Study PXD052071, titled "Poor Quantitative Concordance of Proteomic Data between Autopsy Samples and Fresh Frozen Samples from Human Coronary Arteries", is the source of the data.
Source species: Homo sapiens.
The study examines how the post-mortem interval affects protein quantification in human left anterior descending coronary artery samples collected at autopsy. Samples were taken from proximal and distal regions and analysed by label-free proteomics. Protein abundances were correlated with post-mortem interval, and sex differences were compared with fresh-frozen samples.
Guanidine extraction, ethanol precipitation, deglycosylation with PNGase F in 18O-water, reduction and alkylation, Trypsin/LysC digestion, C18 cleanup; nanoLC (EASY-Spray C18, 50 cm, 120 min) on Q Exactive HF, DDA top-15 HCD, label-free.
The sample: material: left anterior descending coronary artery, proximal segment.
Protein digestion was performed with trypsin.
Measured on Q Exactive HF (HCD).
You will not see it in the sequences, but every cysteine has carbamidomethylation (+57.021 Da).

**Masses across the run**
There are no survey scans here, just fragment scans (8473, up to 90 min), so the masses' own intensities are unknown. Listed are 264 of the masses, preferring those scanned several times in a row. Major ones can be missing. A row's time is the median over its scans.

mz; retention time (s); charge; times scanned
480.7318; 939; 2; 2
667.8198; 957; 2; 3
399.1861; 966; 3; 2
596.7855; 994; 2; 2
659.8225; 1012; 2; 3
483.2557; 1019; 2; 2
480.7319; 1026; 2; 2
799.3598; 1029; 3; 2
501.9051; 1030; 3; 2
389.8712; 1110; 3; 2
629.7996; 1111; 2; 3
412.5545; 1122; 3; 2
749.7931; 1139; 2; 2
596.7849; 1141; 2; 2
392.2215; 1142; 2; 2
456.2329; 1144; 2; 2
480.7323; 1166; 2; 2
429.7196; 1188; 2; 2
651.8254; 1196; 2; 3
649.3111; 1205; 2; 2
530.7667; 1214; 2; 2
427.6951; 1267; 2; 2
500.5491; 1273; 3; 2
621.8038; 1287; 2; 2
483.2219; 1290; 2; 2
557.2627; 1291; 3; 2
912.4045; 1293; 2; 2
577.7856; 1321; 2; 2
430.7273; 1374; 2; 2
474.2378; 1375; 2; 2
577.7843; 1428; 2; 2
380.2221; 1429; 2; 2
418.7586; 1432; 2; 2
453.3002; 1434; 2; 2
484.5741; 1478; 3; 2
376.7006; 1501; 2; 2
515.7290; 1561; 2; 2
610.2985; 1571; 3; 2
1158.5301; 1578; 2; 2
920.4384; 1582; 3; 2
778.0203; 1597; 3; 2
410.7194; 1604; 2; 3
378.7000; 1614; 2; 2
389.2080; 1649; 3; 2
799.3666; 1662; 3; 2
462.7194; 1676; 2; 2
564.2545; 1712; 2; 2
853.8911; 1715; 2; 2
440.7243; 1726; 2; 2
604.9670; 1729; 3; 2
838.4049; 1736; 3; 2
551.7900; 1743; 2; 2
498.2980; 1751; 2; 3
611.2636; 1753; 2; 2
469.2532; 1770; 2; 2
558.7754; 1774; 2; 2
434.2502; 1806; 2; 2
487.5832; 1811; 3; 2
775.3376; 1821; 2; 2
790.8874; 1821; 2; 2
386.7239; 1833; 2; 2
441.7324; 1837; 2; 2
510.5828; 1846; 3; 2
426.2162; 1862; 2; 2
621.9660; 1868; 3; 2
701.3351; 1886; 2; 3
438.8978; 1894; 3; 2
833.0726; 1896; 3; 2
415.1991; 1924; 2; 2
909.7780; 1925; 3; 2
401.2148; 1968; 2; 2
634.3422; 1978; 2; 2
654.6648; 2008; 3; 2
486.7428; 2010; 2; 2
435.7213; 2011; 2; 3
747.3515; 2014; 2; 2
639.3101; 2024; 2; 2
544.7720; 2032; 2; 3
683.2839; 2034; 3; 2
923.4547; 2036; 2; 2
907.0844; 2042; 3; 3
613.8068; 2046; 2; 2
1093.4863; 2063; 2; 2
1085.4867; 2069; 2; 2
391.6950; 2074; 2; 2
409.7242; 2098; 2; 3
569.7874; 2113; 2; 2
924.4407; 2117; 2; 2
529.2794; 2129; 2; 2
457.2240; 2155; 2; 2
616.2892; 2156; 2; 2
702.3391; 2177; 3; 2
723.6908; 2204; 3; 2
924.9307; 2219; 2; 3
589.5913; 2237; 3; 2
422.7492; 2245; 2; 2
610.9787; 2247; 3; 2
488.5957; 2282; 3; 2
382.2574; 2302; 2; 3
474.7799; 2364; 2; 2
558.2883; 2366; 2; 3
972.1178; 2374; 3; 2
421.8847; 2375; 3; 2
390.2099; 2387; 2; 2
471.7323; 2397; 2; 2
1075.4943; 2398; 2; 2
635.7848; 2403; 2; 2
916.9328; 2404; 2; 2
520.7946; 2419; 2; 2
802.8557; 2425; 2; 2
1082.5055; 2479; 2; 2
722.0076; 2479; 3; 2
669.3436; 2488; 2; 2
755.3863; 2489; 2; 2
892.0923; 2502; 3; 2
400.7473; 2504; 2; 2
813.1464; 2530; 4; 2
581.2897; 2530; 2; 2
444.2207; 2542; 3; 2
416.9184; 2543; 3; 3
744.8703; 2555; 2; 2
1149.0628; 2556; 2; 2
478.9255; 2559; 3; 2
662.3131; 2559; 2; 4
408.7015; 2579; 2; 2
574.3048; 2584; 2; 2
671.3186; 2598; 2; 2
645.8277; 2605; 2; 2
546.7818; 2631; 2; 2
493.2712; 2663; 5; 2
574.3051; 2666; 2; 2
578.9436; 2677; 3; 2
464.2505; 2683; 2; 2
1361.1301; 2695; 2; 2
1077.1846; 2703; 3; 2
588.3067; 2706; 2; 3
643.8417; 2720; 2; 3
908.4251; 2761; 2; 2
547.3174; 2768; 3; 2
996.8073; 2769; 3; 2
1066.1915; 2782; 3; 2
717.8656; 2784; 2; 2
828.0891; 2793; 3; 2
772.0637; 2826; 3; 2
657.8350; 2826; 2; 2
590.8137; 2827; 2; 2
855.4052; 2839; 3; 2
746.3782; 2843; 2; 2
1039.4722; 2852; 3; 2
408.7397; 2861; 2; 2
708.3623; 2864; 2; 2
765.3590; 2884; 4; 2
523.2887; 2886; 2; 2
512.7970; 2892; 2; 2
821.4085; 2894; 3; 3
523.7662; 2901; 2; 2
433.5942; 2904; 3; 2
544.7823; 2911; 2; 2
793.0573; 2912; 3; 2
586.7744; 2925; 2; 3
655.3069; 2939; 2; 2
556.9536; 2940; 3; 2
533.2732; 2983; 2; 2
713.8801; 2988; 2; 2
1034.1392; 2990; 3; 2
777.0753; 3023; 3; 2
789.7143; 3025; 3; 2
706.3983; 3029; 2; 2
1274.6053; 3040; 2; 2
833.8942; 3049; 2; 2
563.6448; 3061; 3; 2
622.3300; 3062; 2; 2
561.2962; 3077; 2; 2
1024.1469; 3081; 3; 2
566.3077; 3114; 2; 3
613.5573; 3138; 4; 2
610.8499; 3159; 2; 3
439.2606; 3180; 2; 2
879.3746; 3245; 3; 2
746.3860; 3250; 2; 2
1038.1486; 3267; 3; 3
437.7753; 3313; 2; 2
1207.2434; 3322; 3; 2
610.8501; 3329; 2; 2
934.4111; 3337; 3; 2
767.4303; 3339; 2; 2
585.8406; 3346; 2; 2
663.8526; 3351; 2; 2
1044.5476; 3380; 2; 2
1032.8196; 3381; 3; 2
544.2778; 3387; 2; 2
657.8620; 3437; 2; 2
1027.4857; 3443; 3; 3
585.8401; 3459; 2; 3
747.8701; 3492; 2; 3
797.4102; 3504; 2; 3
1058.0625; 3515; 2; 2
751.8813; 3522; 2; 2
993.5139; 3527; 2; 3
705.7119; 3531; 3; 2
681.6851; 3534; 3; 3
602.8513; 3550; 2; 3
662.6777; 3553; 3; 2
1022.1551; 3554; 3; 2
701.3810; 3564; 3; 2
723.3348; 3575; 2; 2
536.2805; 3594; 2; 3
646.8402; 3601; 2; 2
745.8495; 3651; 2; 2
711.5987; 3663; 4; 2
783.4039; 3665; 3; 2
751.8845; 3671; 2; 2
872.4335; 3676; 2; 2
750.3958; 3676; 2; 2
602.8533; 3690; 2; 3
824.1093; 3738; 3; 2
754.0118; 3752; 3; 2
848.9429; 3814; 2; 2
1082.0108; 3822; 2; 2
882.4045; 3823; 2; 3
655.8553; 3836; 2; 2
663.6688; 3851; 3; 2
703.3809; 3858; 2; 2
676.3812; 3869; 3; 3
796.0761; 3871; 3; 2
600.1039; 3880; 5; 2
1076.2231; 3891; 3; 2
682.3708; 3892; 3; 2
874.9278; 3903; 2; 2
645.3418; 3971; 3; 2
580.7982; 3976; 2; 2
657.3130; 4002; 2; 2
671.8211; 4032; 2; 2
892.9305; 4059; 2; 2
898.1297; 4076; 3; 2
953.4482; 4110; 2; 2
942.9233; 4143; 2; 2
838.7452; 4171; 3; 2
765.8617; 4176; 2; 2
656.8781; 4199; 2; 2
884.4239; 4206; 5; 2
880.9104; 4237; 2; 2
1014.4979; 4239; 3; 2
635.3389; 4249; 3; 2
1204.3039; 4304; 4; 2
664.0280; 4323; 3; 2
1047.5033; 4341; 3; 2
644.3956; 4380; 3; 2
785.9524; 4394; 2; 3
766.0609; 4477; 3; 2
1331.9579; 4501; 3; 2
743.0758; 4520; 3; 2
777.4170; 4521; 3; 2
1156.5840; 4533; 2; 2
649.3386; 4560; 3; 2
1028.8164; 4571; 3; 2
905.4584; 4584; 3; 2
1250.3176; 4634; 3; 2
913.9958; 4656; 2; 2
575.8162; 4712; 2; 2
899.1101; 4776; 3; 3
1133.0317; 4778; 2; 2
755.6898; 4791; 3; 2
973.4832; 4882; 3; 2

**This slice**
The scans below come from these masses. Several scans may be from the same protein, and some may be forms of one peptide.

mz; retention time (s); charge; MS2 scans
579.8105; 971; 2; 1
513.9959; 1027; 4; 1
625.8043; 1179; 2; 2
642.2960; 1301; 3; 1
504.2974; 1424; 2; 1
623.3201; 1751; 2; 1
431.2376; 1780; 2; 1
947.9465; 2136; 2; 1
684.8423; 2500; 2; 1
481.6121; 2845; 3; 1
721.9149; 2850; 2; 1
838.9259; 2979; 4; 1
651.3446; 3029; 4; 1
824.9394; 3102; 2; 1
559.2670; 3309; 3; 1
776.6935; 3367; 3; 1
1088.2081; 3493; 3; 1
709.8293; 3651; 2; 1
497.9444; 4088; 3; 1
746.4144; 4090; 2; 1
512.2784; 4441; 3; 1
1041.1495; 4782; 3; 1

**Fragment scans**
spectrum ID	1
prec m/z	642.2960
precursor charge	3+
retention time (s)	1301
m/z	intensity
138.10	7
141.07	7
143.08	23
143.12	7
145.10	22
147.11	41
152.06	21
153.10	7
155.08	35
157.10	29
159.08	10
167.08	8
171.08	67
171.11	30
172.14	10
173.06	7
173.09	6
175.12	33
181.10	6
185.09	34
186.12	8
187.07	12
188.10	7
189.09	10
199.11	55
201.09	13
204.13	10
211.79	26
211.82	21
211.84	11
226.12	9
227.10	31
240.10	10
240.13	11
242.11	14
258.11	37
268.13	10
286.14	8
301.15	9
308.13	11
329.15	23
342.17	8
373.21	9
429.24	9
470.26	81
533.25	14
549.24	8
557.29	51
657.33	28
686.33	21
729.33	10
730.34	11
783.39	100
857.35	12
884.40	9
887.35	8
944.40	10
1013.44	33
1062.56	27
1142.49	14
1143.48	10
Possible peptides:
* TPSPKEEDEEPESPPEK [99%]
Protein: Nuclear ubiquitous casein and cyclin-dependent kinase substrate 1 (NUCKS1, Q9H1E3)
Peak assignments: {"147.11": "y1", "171.11": "a2", "181.10": "b2-H2O", "199.11": "b2", "268.13": "b3-H2O", "286.14": "b3", "373.21": "y3", "470.26": "y4", "557.29": "y5", "686.33": "y6", "783.39": "y7", "884.40": "b8", "1013.44": "b9", "1142.49": "b10"}

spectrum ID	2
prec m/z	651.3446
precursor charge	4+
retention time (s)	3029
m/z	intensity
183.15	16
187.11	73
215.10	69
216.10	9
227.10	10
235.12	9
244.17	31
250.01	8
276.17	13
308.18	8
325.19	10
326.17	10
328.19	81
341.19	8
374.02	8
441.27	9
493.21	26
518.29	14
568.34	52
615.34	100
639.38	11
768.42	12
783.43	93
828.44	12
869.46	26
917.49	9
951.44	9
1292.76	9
Possible peptides:
* DVLLPHKPYPEVSQSEPAPLETR [90%]
Protein: Target of Nesh-SH3 (ABI3BP, Q7Z7G0)
Peak assignments: {"187.11": "a2", "215.10": "b2", "216.10": "SQ internal", "227.10": "PE internal", "235.12": "PH internal", "276.17": "y2", "308.18": "y5(2+)", "326.17": "PEV internal", "328.19": "b3", "441.27": "b4", "518.29": "y4", "615.34": "y5", "783.43": "y7"}

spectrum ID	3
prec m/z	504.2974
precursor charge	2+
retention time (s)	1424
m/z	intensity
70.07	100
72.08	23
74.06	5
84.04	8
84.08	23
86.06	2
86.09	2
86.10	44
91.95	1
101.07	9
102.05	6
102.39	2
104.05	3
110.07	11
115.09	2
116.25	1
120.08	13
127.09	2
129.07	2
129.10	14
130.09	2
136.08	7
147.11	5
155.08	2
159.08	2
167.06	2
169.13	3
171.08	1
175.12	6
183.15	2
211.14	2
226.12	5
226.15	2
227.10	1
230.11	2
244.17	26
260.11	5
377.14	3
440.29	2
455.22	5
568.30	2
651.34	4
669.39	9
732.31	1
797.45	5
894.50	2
Possible peptides:
* IPQTQPVPK [99%]
Protein: Target of Nesh-SH3 (ABI3BP, Q7Z7G0)
Peak assignments: {"70.07": "imm(P)", "72.08": "imm(V)", "74.06": "imm(T)", "84.04": "imm(Q-NH3)", "84.08": "imm(K-NH3)", "86.10": "imm(L/I)", "101.07": "imm(Q)", "129.10": "y1-H2O", "130.09": "y1-NH3", "147.11": "y1", "183.15": "a2", "211.14": "b2", "226.12": "PQ internal", "226.15": "y2-H2O", "230.11": "QT internal", "244.17": "y2", "440.29": "y4", "455.22": "PQTQ internal", "568.30": "b5", "651.34": "PQTQPV internal", "669.39": "y6", "797.45": "y7", "894.50": "y8"}

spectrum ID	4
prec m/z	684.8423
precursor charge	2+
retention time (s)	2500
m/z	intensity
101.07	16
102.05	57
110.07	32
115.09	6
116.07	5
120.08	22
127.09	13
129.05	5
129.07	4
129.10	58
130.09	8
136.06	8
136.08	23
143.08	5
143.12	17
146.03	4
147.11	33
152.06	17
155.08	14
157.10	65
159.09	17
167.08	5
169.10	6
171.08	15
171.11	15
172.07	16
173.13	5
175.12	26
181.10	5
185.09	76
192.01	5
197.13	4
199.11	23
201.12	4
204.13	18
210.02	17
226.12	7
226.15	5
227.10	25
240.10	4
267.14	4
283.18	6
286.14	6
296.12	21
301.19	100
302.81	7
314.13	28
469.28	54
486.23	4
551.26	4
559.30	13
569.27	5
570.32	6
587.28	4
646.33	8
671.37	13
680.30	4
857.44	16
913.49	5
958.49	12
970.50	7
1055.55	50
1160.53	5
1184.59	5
Possible peptides:
* SPEPTWTTPAPGK [99%]
Protein: Target of Nesh-SH3 (ABI3BP, Q7Z7G0)
Peak assignments: {"102.05": "imm(E)", "127.09": "PG-CO internal", "129.10": "y1-H2O", "130.09": "y1-NH3", "147.11": "y1", "155.08": "PG internal", "157.10": "a2", "159.09": "imm(W)", "167.08": "b2-H2O", "169.10": "PA internal", "171.11": "PT-CO internal", "181.10": "PT-H2O internal", "185.09": "b2", "199.11": "PT internal", "204.13": "y2", "226.12": "APG internal", "227.10": "PE internal", "283.18": "y3-H2O", "286.14": "a3", "296.12": "b3-H2O", "301.19": "y3", "314.13": "b3", "469.28": "y5", "486.23": "PTWT internal", "570.32": "y6", "587.28": "PTWTT internal", "671.37": "y7", "680.30": "b6-H2O", "857.44": "y8", "958.49": "y9", "1055.55": "y10", "1184.59": "y11"}

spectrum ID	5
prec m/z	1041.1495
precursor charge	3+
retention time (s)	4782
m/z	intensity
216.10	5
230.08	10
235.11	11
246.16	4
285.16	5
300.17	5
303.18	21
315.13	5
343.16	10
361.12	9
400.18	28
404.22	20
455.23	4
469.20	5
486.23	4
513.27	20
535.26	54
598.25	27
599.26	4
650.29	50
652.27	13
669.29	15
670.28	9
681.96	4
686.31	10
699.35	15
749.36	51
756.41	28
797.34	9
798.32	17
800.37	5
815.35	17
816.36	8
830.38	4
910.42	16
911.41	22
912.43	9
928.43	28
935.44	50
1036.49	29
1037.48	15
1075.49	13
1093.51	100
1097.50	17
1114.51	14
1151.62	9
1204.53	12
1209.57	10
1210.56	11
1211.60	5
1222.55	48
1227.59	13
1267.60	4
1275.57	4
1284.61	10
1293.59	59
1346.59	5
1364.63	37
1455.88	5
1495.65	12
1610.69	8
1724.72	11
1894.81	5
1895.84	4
Possible peptides:
* QSVGNEAEIWLGLNDMAAEGTWVDMTGAR [99%]
Protein: Tetranectin (CLEC3B, P05452)
Peak assignments: {"216.10": "b2", "230.08": "ND internal", "246.16": "y2", "285.16": "GLN internal", "300.17": "IW internal", "303.18": "y3", "315.13": "NEA internal", "343.16": "LND internal", "361.12": "NDM internal", "400.18": "VGNE internal", "404.22": "y4", "469.20": "b5-NH3", "486.23": "b5", "535.26": "y5", "598.25": "b6-NH3", "650.29": "y6", "669.29": "b7-NH3", "686.31": "b7", "749.36": "y7", "797.34": "b8-H2O", "798.32": "b8-NH3", "815.35": "b8", "910.42": "b9-H2O", "911.41": "b9-NH3", "928.43": "b9", "935.44": "y8", "1036.49": "y9", "1075.49": "y10-H2O", "1093.51": "y10", "1097.50": "y20(2+)", "1114.51": "b10", "1204.53": "y11-H2O", "1209.57": "b11-H2O", "1210.56": "b11-NH3", "1222.55": "y11", "1227.59": "b11", "1267.60": "b12-NH3", "1275.57": "y12-H2O", "1284.61": "b12", "1293.59": "y12", "1364.63": "y13", "1495.65": "y14", "1610.69": "y15", "1724.72": "y16"}

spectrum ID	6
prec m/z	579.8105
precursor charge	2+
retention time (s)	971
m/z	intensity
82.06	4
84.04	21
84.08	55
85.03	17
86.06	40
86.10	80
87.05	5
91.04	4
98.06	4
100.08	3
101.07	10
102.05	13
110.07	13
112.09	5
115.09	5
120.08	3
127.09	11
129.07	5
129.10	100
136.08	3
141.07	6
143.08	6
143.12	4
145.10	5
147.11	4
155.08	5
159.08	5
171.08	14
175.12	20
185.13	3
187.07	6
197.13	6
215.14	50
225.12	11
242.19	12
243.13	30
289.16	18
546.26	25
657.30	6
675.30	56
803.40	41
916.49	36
Possible peptides:
* EILKEQENR [99%]
Protein: Parkinson disease protein 7 (PARK7, Q99497)
Peak assignments: {"84.04": "imm(E-H2O)", "84.08": "imm(K-NH3)", "86.10": "imm(L/I)", "87.05": "imm(N)", "101.07": "imm(Q)", "102.05": "a1", "112.09": "imm(R-NH3)", "175.12": "y1", "215.14": "a2", "225.12": "b2-H2O", "242.19": "LK internal", "243.13": "b2", "289.16": "y2", "546.26": "y4", "657.30": "y5-H2O", "675.30": "y5", "803.40": "y6", "916.49": "y7"}

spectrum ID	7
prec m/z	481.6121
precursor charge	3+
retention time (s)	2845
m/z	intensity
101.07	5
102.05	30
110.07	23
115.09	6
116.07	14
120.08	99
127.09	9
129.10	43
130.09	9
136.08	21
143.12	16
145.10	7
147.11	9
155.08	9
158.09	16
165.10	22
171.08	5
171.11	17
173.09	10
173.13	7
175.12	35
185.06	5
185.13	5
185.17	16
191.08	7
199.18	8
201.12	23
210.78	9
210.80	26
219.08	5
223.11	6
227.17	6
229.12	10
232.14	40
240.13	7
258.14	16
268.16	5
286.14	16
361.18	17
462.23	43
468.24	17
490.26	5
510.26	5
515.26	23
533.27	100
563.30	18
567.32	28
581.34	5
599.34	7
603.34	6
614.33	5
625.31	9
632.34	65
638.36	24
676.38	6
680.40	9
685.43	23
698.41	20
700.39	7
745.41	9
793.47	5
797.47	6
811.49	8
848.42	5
Possible peptides:
* EKEVVLLVATEGR [99%]
Protein: Aggrecan core protein (ACAN, P16112)
Peak assignments: {"102.05": "a1", "143.12": "VA-CO internal", "145.10": "AT-CO internal", "155.08": "AT-H2O internal", "158.09": "y1-NH3", "171.11": "VA internal", "173.09": "AT internal", "175.12": "y1", "199.18": "LL-CO internal", "201.12": "EV-CO internal", "223.11": "y4-NH3(2+)", "227.17": "LL internal", "229.12": "EV internal", "232.14": "y2", "240.13": "b2-H2O", "258.14": "b2", "361.18": "y3", "462.23": "y4", "468.24": "b4-H2O", "515.26": "y5-H2O", "533.27": "y5", "614.33": "y6-H2O", "632.34": "y6", "680.40": "b6-H2O", "698.41": "b6", "745.41": "y7", "793.47": "b7-H2O", "811.49": "b7"}

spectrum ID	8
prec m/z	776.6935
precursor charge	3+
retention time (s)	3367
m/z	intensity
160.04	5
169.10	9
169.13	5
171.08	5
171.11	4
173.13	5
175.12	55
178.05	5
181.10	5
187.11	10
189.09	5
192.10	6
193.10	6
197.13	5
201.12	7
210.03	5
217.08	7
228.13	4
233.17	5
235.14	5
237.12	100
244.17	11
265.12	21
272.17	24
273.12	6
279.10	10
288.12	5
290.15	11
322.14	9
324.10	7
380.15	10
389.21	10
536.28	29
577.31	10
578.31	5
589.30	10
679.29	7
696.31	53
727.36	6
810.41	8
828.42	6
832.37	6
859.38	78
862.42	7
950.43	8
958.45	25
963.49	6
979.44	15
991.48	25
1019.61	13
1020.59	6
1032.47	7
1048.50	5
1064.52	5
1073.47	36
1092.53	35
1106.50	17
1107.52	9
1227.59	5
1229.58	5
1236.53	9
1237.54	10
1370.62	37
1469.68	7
Possible peptides:
* TYGVRPSTETYDVYCFVDR [99%]
Protein: Aggrecan core protein (ACAN, P16112)
Peak assignments: {"171.08": "ST-H2O internal", "175.12": "y1", "189.09": "ST internal", "237.12": "a2", "265.12": "b2", "273.12": "y2-NH3", "279.10": "YD internal", "290.15": "y2", "322.14": "b3", "324.10": "YC internal", "380.15": "TYD internal", "389.21": "y3", "536.28": "y4", "577.31": "b5", "679.29": "y5-NH3", "696.31": "y5", "859.38": "y6", "958.45": "y7", "963.49": "a9", "991.48": "b9", "1032.47": "y17(2+)", "1073.47": "y8", "1092.53": "b10", "1236.53": "y9", "1237.54": "y9+i", "1370.62": "b12", "1469.68": "b13"}

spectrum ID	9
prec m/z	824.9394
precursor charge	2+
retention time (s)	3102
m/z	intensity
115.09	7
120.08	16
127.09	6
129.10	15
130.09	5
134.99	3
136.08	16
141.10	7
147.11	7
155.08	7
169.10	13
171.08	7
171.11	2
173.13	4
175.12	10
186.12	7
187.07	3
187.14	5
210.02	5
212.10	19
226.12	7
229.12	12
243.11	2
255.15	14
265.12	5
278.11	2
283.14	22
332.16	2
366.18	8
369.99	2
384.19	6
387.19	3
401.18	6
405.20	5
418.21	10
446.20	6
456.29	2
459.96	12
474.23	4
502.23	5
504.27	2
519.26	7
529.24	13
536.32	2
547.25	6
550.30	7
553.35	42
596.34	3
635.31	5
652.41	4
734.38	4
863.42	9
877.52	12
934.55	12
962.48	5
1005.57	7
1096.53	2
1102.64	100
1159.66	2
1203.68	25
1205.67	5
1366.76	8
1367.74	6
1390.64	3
Possible peptides:
* GGPAYTPAGPQVPPLAR [90%]
Protein: LIM domain-binding protein 3 (LDB3, O75112)
Peak assignments: {"127.09": "GP-CO internal", "136.08": "imm(Y)", "141.10": "PA-CO internal", "155.08": "GP internal", "169.10": "PA internal", "175.12": "y1", "212.10": "b3", "226.12": "PQ internal", "255.15": "a4", "265.12": "YT internal", "283.14": "b4", "332.16": "PAY internal", "418.21": "a5", "446.20": "b5", "456.29": "y4", "519.26": "a6", "529.24": "b6-H2O", "536.32": "y5-NH3", "547.25": "b6", "550.30": "PAGPQV internal", "553.35": "y5", "652.41": "y6", "877.52": "y8", "934.55": "y9", "1096.53": "b12", "1102.64": "y11", "1203.68": "y12", "1366.76": "y13"}

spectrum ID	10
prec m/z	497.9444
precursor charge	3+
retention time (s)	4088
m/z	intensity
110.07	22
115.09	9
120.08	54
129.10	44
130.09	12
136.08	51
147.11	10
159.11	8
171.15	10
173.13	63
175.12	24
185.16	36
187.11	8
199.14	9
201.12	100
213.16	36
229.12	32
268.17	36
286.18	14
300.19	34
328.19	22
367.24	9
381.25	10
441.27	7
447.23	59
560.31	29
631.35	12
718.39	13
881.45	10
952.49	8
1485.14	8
Possible peptides:
* DIVLVAYSALGSQR [99%]
Protein: Aldo-keto reductase family 1 member C3 (AKR1C3, P42330) (or a close relative)
Peak assignments: {"136.08": "imm(Y)", "175.12": "y1", "185.16": "IV-CO internal", "201.12": "a2", "213.16": "IV internal", "229.12": "b2", "300.19": "a3", "328.19": "b3", "441.27": "b4", "447.23": "y4", "560.31": "y5", "631.35": "y6", "718.39": "y7", "881.45": "y8", "952.49": "y9"}

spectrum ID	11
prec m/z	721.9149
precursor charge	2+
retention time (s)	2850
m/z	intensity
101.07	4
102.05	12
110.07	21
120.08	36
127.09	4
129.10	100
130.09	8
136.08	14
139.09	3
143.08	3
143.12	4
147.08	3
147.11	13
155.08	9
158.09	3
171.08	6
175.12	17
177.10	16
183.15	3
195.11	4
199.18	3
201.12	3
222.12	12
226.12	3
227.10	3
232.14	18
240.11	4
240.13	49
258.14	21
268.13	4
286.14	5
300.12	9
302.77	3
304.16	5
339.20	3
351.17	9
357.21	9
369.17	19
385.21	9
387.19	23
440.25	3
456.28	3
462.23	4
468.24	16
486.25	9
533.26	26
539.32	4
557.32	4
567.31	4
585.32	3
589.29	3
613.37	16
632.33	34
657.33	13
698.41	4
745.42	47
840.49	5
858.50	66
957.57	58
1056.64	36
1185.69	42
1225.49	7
Same neutral mass as scan 7, at another charge and at about the same time. Shared peaks include scan 7's b2, b6, y1, y2, y4, y5, y6 and y7.
Possible peptides:
* EKEVVLLVATEGR [99%]
Protein: Aggrecan core protein (ACAN, P16112)
Peak assignments: {"102.05": "a1", "158.09": "y1-NH3", "175.12": "y1", "232.14": "y2", "240.13": "b2-H2O", "258.14": "b2", "339.20": "KEV-H2O internal", "357.21": "KEV internal", "369.17": "b3-H2O", "387.19": "b3", "456.28": "KEVV internal", "462.23": "y4", "468.24": "b4-H2O", "486.25": "b4", "533.26": "y5", "567.31": "b5-H2O", "585.32": "b5", "632.33": "y6", "698.41": "b6", "745.42": "y7", "840.49": "y8-H2O", "858.50": "y8", "957.57": "y9", "1056.64": "y10", "1185.69": "y11"}

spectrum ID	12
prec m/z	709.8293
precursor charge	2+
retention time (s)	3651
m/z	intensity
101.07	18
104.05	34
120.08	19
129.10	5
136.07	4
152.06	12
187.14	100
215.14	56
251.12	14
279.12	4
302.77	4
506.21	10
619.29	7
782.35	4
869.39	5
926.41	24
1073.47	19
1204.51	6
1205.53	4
Possible peptides:
* TLMFGSYLDDEK [99%]
Protein: Alpha-1-acid glycoprotein 2 (ORM2, P19652)
Peak assignments: {"104.05": "imm(M)", "120.08": "imm(F)", "129.10": "y1-H2O", "136.07": "imm(Y)", "187.14": "a2", "215.14": "b2", "251.12": "MF-CO internal", "279.12": "MF internal", "506.21": "y4", "619.29": "y5", "782.35": "y6", "869.39": "y7", "926.41": "y8", "1073.47": "y9", "1204.51": "y10"}

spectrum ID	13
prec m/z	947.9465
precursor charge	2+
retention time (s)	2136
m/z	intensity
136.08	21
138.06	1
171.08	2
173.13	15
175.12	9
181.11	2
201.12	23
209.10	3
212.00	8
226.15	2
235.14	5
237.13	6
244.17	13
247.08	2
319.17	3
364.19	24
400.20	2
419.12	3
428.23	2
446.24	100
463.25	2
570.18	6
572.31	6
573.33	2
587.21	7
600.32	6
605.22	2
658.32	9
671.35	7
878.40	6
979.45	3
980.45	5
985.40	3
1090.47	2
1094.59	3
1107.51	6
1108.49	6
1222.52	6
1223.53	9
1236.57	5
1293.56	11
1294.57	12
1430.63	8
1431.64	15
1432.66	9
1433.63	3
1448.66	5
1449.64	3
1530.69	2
Possible peptides:
* TVYVHAN(+0.98)QTGYPDPSSR selected as M+2 [75%]
* TVYVHANQ(+0.98)TGYPDPSSR selected as M+2 [10%]
Protein: Aggrecan core protein (ACAN, P16112)
Peak assignments, taking the likeliest candidate: {"136.08": "imm(Y)", "173.13": "a2", "175.12": "y1", "181.11": "HA-CO internal", "201.12": "b2", "209.10": "HA internal", "237.13": "VH internal", "364.19": "b3", "400.20": "YVH internal", "428.23": "y4-H2O", "446.24": "y4", "463.25": "b4", "600.32": "b5", "658.32": "y6", "671.35": "b6", "878.40": "y8", "979.45": "y9", "980.45": "y9+i", "1090.47": "y10-NH3", "1107.51": "y10", "1293.56": "y12", "1294.57": "y12+i", "1430.63": "y13", "1431.64": "y13+i"}

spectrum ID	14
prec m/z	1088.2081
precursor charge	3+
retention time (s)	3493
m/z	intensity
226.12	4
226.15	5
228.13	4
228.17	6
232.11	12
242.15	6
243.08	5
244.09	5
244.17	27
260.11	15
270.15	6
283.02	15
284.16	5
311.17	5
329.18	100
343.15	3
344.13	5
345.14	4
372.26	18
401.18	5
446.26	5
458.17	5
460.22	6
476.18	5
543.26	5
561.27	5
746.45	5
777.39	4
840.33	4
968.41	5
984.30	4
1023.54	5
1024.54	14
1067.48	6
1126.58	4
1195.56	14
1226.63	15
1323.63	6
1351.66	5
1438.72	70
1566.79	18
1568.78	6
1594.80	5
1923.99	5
Possible peptides:
* SIQMTNQTFSTVENLKPN(+0.98)TSYEFQVKPK selected as M+2 [85%]
Protein: Target of Nesh-SH3 (ABI3BP, Q7Z7G0)
Peak assignments: {"226.15": "y2-H2O", "228.13": "NL internal", "228.17": "VK internal", "232.11": "QM-CO internal", "242.15": "IQ internal", "244.09": "EN internal", "244.17": "y2", "260.11": "QM internal", "311.17": "b3-H2O", "329.18": "b3", "372.26": "y3", "460.22": "b4", "543.26": "b5-H2O", "561.27": "b5", "746.45": "y6", "1226.63": "y10", "1438.72": "y12", "1566.79": "y13"}

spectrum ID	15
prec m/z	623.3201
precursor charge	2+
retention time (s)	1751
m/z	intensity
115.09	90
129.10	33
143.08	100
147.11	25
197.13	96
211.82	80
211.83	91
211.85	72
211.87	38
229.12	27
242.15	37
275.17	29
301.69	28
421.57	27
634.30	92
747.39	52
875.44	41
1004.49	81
Possible peptides:
* AAVEQLTEEQK [99%]
Protein: Troponin C, slow skeletal and cardiac muscles (TNNC1, P63316)
Peak assignments: {"115.09": "a2", "129.10": "y1-H2O", "143.08": "b2", "147.11": "y1", "229.12": "VE internal", "242.15": "b3", "275.17": "y2", "634.30": "y5", "747.39": "y6", "875.44": "y7", "1004.49": "y8"}

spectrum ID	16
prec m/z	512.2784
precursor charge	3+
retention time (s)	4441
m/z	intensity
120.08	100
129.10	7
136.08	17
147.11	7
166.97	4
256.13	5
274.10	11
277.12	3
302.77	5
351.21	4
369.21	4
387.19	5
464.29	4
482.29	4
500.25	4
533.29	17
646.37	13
Possible peptides:
* LPASLMFEISDALK [90%]
Protein: Target of Nesh-SH3 (ABI3BP, Q7Z7G0)
Peak assignments: {"120.08": "imm(F)", "129.10": "y1-H2O", "147.11": "y1", "256.13": "PAS internal", "274.10": "SDA internal", "277.12": "FE internal", "369.21": "b4", "387.19": "ISDA internal", "464.29": "b5-H2O", "482.29": "b5", "500.25": "PASLM internal", "533.29": "y5", "646.37": "y6"}

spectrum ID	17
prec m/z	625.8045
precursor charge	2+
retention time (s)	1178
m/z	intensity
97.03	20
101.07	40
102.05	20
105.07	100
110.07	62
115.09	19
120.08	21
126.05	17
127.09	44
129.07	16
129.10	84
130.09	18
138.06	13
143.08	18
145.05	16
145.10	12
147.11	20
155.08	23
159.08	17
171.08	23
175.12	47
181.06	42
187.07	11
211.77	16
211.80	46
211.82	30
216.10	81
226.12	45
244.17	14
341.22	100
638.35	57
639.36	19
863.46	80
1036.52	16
Possible peptides:
* SQGDPQPEAPPK [99%]
Protein: Xin actin-binding repeat-containing protein 1 (XIRP1, Q702N8)
Peak assignments: {"101.07": "imm(Q)", "102.05": "imm(E)", "129.10": "y1-H2O", "130.09": "y1-NH3", "147.11": "y1", "216.10": "b2", "244.17": "y2", "341.22": "y3", "638.35": "y6", "863.46": "y8"}

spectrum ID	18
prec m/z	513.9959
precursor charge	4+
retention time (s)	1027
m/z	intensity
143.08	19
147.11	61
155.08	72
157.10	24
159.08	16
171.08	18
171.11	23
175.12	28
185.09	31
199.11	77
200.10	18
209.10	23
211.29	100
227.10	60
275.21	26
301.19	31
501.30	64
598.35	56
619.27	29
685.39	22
Relative to scan 1, the neutral mass is about 128.09 Da heavier. The peaks in common include that scan's b2 and y1. Moved by the same mass: scan 1's y3 to 501.30 (y4 here), y4 to 598.35 (y5 here), y5 to 685.39 (y6 here).
Possible peptides:
* TPSPKEEDEEPESPPEKK [90%]
Protein: Nuclear ubiquitous casein and cyclin-dependent kinase substrate 1 (NUCKS1, Q9H1E3)
Peak assignments: {"147.11": "y1", "157.10": "PS-CO internal", "171.11": "a2", "185.09": "PS internal", "199.11": "b2", "227.10": "EP internal", "275.21": "y2", "501.30": "y4", "598.35": "y5", "685.39": "y6"}

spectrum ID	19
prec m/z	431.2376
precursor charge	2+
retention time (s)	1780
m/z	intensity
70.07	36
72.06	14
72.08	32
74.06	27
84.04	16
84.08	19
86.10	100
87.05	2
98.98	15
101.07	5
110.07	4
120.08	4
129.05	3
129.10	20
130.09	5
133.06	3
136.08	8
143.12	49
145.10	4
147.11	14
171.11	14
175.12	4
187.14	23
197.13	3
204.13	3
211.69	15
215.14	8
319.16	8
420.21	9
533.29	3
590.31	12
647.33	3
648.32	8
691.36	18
Possible peptides:
* GLTGLTGDK [99%]
Protein: Collagen alpha-1(XVI) chain (COL16A1, Q07092)
Peak assignments: {"74.06": "imm(T)", "84.08": "imm(K-NH3)", "86.10": "imm(L/I)", "129.10": "y1-H2O", "130.09": "y1-NH3", "143.12": "a2", "147.11": "y1", "171.11": "b2", "187.14": "LT-CO internal", "197.13": "LT-H2O internal", "215.14": "LT internal", "319.16": "y3", "420.21": "y4", "533.29": "y5", "590.31": "y6", "691.36": "y7"}

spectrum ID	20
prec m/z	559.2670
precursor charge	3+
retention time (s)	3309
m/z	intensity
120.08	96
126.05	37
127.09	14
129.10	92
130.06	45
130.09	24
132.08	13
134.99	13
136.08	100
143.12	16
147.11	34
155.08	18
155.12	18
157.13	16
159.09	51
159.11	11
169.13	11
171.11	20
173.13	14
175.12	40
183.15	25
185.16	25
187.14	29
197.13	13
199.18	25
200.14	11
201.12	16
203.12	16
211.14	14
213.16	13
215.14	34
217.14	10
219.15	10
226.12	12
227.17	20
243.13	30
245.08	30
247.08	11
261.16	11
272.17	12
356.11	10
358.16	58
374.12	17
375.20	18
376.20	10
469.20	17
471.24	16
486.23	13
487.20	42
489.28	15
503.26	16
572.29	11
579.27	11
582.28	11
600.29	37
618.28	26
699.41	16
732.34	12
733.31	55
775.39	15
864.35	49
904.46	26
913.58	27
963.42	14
Possible peptides:
* LEDEILVMDDQNNK [99%]
Protein: Myosin-11 (MYH11, P35749)
Peak assignments: {"129.10": "y1-H2O", "130.09": "y1-NH3", "147.11": "y1", "215.14": "a2", "243.13": "b2", "261.16": "y2", "356.11": "EDE-H2O internal", "358.16": "b3", "374.12": "EDE internal", "375.20": "y3", "469.20": "b4-H2O", "471.24": "DEIL internal", "486.23": "y4-NH3", "487.20": "b4", "503.26": "y4", "572.29": "a5", "582.28": "b5-H2O", "600.29": "b5", "618.28": "y5", "733.31": "y6", "864.35": "y7", "963.42": "y8"}

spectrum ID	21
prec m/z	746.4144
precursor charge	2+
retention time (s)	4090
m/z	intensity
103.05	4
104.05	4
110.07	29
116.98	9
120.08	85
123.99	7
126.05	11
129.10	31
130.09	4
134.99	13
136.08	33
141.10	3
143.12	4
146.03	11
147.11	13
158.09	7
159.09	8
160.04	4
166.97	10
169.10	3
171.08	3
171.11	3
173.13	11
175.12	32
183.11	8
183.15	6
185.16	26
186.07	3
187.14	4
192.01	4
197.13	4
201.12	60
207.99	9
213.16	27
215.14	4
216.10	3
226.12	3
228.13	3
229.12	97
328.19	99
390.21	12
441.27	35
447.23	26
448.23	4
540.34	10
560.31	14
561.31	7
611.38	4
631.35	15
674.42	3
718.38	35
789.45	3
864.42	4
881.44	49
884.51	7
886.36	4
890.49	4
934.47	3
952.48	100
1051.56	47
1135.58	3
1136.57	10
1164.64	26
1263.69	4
The same neutral mass as scan 10, in a different charge state and at about the same time. Recurring here: scan 10's b4, y1, y4, y5, y6, y7, y8 and y9.
Possible peptides:
* DIVLVAYSALGSQR [99%]
Protein: Aldo-keto reductase family 1 member C3 (AKR1C3, P42330) (or a close relative)
Peak assignments: {"136.08": "imm(Y)", "143.12": "VA-CO internal", "158.09": "y1-NH3", "171.11": "VA internal", "175.12": "y1", "185.16": "IV-CO internal", "201.12": "a2", "213.16": "IV internal", "216.10": "SQ internal", "229.12": "b2", "328.19": "b3", "390.21": "y3", "441.27": "b4", "447.23": "y4", "540.34": "b5", "560.31": "y5", "611.38": "b6", "631.35": "y6", "718.38": "y7", "864.42": "y8-NH3", "881.44": "y8", "934.47": "y9-H2O", "952.48": "y9", "1051.56": "y10", "1164.64": "y11", "1263.69": "y12"}

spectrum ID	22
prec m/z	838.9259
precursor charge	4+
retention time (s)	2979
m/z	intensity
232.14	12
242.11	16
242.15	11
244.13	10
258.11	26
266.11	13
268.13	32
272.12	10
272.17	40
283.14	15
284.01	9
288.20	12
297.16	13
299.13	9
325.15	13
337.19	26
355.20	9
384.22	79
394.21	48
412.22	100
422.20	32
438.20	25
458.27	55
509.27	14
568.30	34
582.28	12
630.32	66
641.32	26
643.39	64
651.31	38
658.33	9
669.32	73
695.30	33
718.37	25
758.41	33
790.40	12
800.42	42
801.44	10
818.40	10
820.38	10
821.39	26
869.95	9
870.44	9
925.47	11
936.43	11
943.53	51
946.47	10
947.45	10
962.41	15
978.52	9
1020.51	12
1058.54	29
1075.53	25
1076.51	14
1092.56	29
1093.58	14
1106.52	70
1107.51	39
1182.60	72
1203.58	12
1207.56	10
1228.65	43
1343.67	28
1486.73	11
Possible peptides:
* GPSGLP(+15.99)GSP(+15.99)GPP(+15.99)GPP(+15.99)GIQGPAGLDGLDGKDGKP(+15.99)GLR [55%]
Protein: Collagen alpha-1(XVI) chain (COL16A1, Q07092), if the peptide is right
Peak assignments: {"242.11": "b3", "242.15": "IQ internal", "244.13": "KD internal", "258.11": "P(+15.99)GS internal", "268.13": "P(+15.99)GP internal", "283.14": "QGP internal", "288.20": "y2", "299.13": "b4", "325.15": "GPP(+15.99)G internal", "355.20": "PSGL internal", "384.22": "a5", "394.21": "b5-H2O", "412.22": "b5", "438.20": "P(+15.99)GPP(+15.99)G internal", "458.27": "y4", "509.27": "PP(+15.99)GIQ internal", "582.28": "b7", "641.32": "a8", "643.39": "y6", "651.31": "b8-H2O", "669.32": "b8", "758.41": "y7", "821.39": "b10-H2O", "869.95": "y18(2+)", "925.47": "y19-NH3(2+)", "936.43": "b11", "943.53": "y9", "1058.54": "y10", "1106.52": "b13", "1203.58": "b14", "1228.65": "y12", "1343.67": "y13", "1486.73": "b17"}

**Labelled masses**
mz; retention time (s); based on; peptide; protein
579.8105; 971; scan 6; EILKEQENR; PARK7
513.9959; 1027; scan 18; TPSPKEEDEEPESPPEKK; NUCKS1
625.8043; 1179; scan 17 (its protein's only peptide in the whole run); SQGDPQPEAPPK; XIRP1 (rests on one peptide)
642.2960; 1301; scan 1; TPSPKEEDEEPESPPEK; NUCKS1
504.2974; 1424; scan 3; IPQTQPVPK; ABI3BP
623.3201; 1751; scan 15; AAVEQLTEEQK; TNNC1
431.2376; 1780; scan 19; GLTGLTGDK; COL16A1
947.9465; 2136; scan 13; TVYVHAN(+0.98)QTGYPDPSSR selected as M+2 (uncertain); ACAN
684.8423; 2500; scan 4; SPEPTWTTPAPGK; ABI3BP
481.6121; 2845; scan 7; EKEVVLLVATEGR; ACAN
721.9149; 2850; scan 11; EKEVVLLVATEGR; ACAN
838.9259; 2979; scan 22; GPSGLP(+15.99)GSP(+15.99)GPP(+15.99)GPP(+15.99)GIQGPAGLDGLDGKDGKP(+15.99)GLR (uncertain); COL16A1, if the peptide is right
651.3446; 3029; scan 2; DVLLPHKPYPEVSQSEPAPLETR; ABI3BP
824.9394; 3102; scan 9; GGPAYTPAGPQVPPLAR; LDB3
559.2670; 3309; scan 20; LEDEILVMDDQNNK; MYH11
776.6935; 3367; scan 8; TYGVRPSTETYDVYCFVDR; ACAN
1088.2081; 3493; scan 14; SIQMTNQTFSTVENLKPN(+0.98)TSYEFQVKPK selected as M+2; ABI3BP
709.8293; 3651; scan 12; TLMFGSYLDDEK; ORM2
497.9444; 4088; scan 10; DIVLVAYSALGSQR; AKR1C3 (or a close relative)
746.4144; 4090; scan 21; DIVLVAYSALGSQR; AKR1C3 (or a close relative)
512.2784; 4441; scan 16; LPASLMFEISDALK; ABI3BP
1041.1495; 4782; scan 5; QSVGNEAEIWLGLNDMAAEGTWVDMTGAR; CLEC3B

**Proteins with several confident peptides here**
- Scans 1 and 18: 2 peptides of Nuclear ubiquitous casein and cyclin-dependent kinase substrate 1 (NUCKS1, Q9H1E3). These scans cover residues 202-219 of its 243 residues.
- Scans 2, 3, 4, 14 and 16: 5 peptides of Target of Nesh-SH3 (ABI3BP, Q7Z7G0). These scans cover residues 287-300, 492-504, 545-553, 579-601 and 880-907 of its 1068 residues.
- Scans 7, 8, 11 and 13: 3 peptides of Aggrecan core protein (ACAN, P16112). These scans cover residues 81-93, 327-343 and 557-575 of its 2530 residues.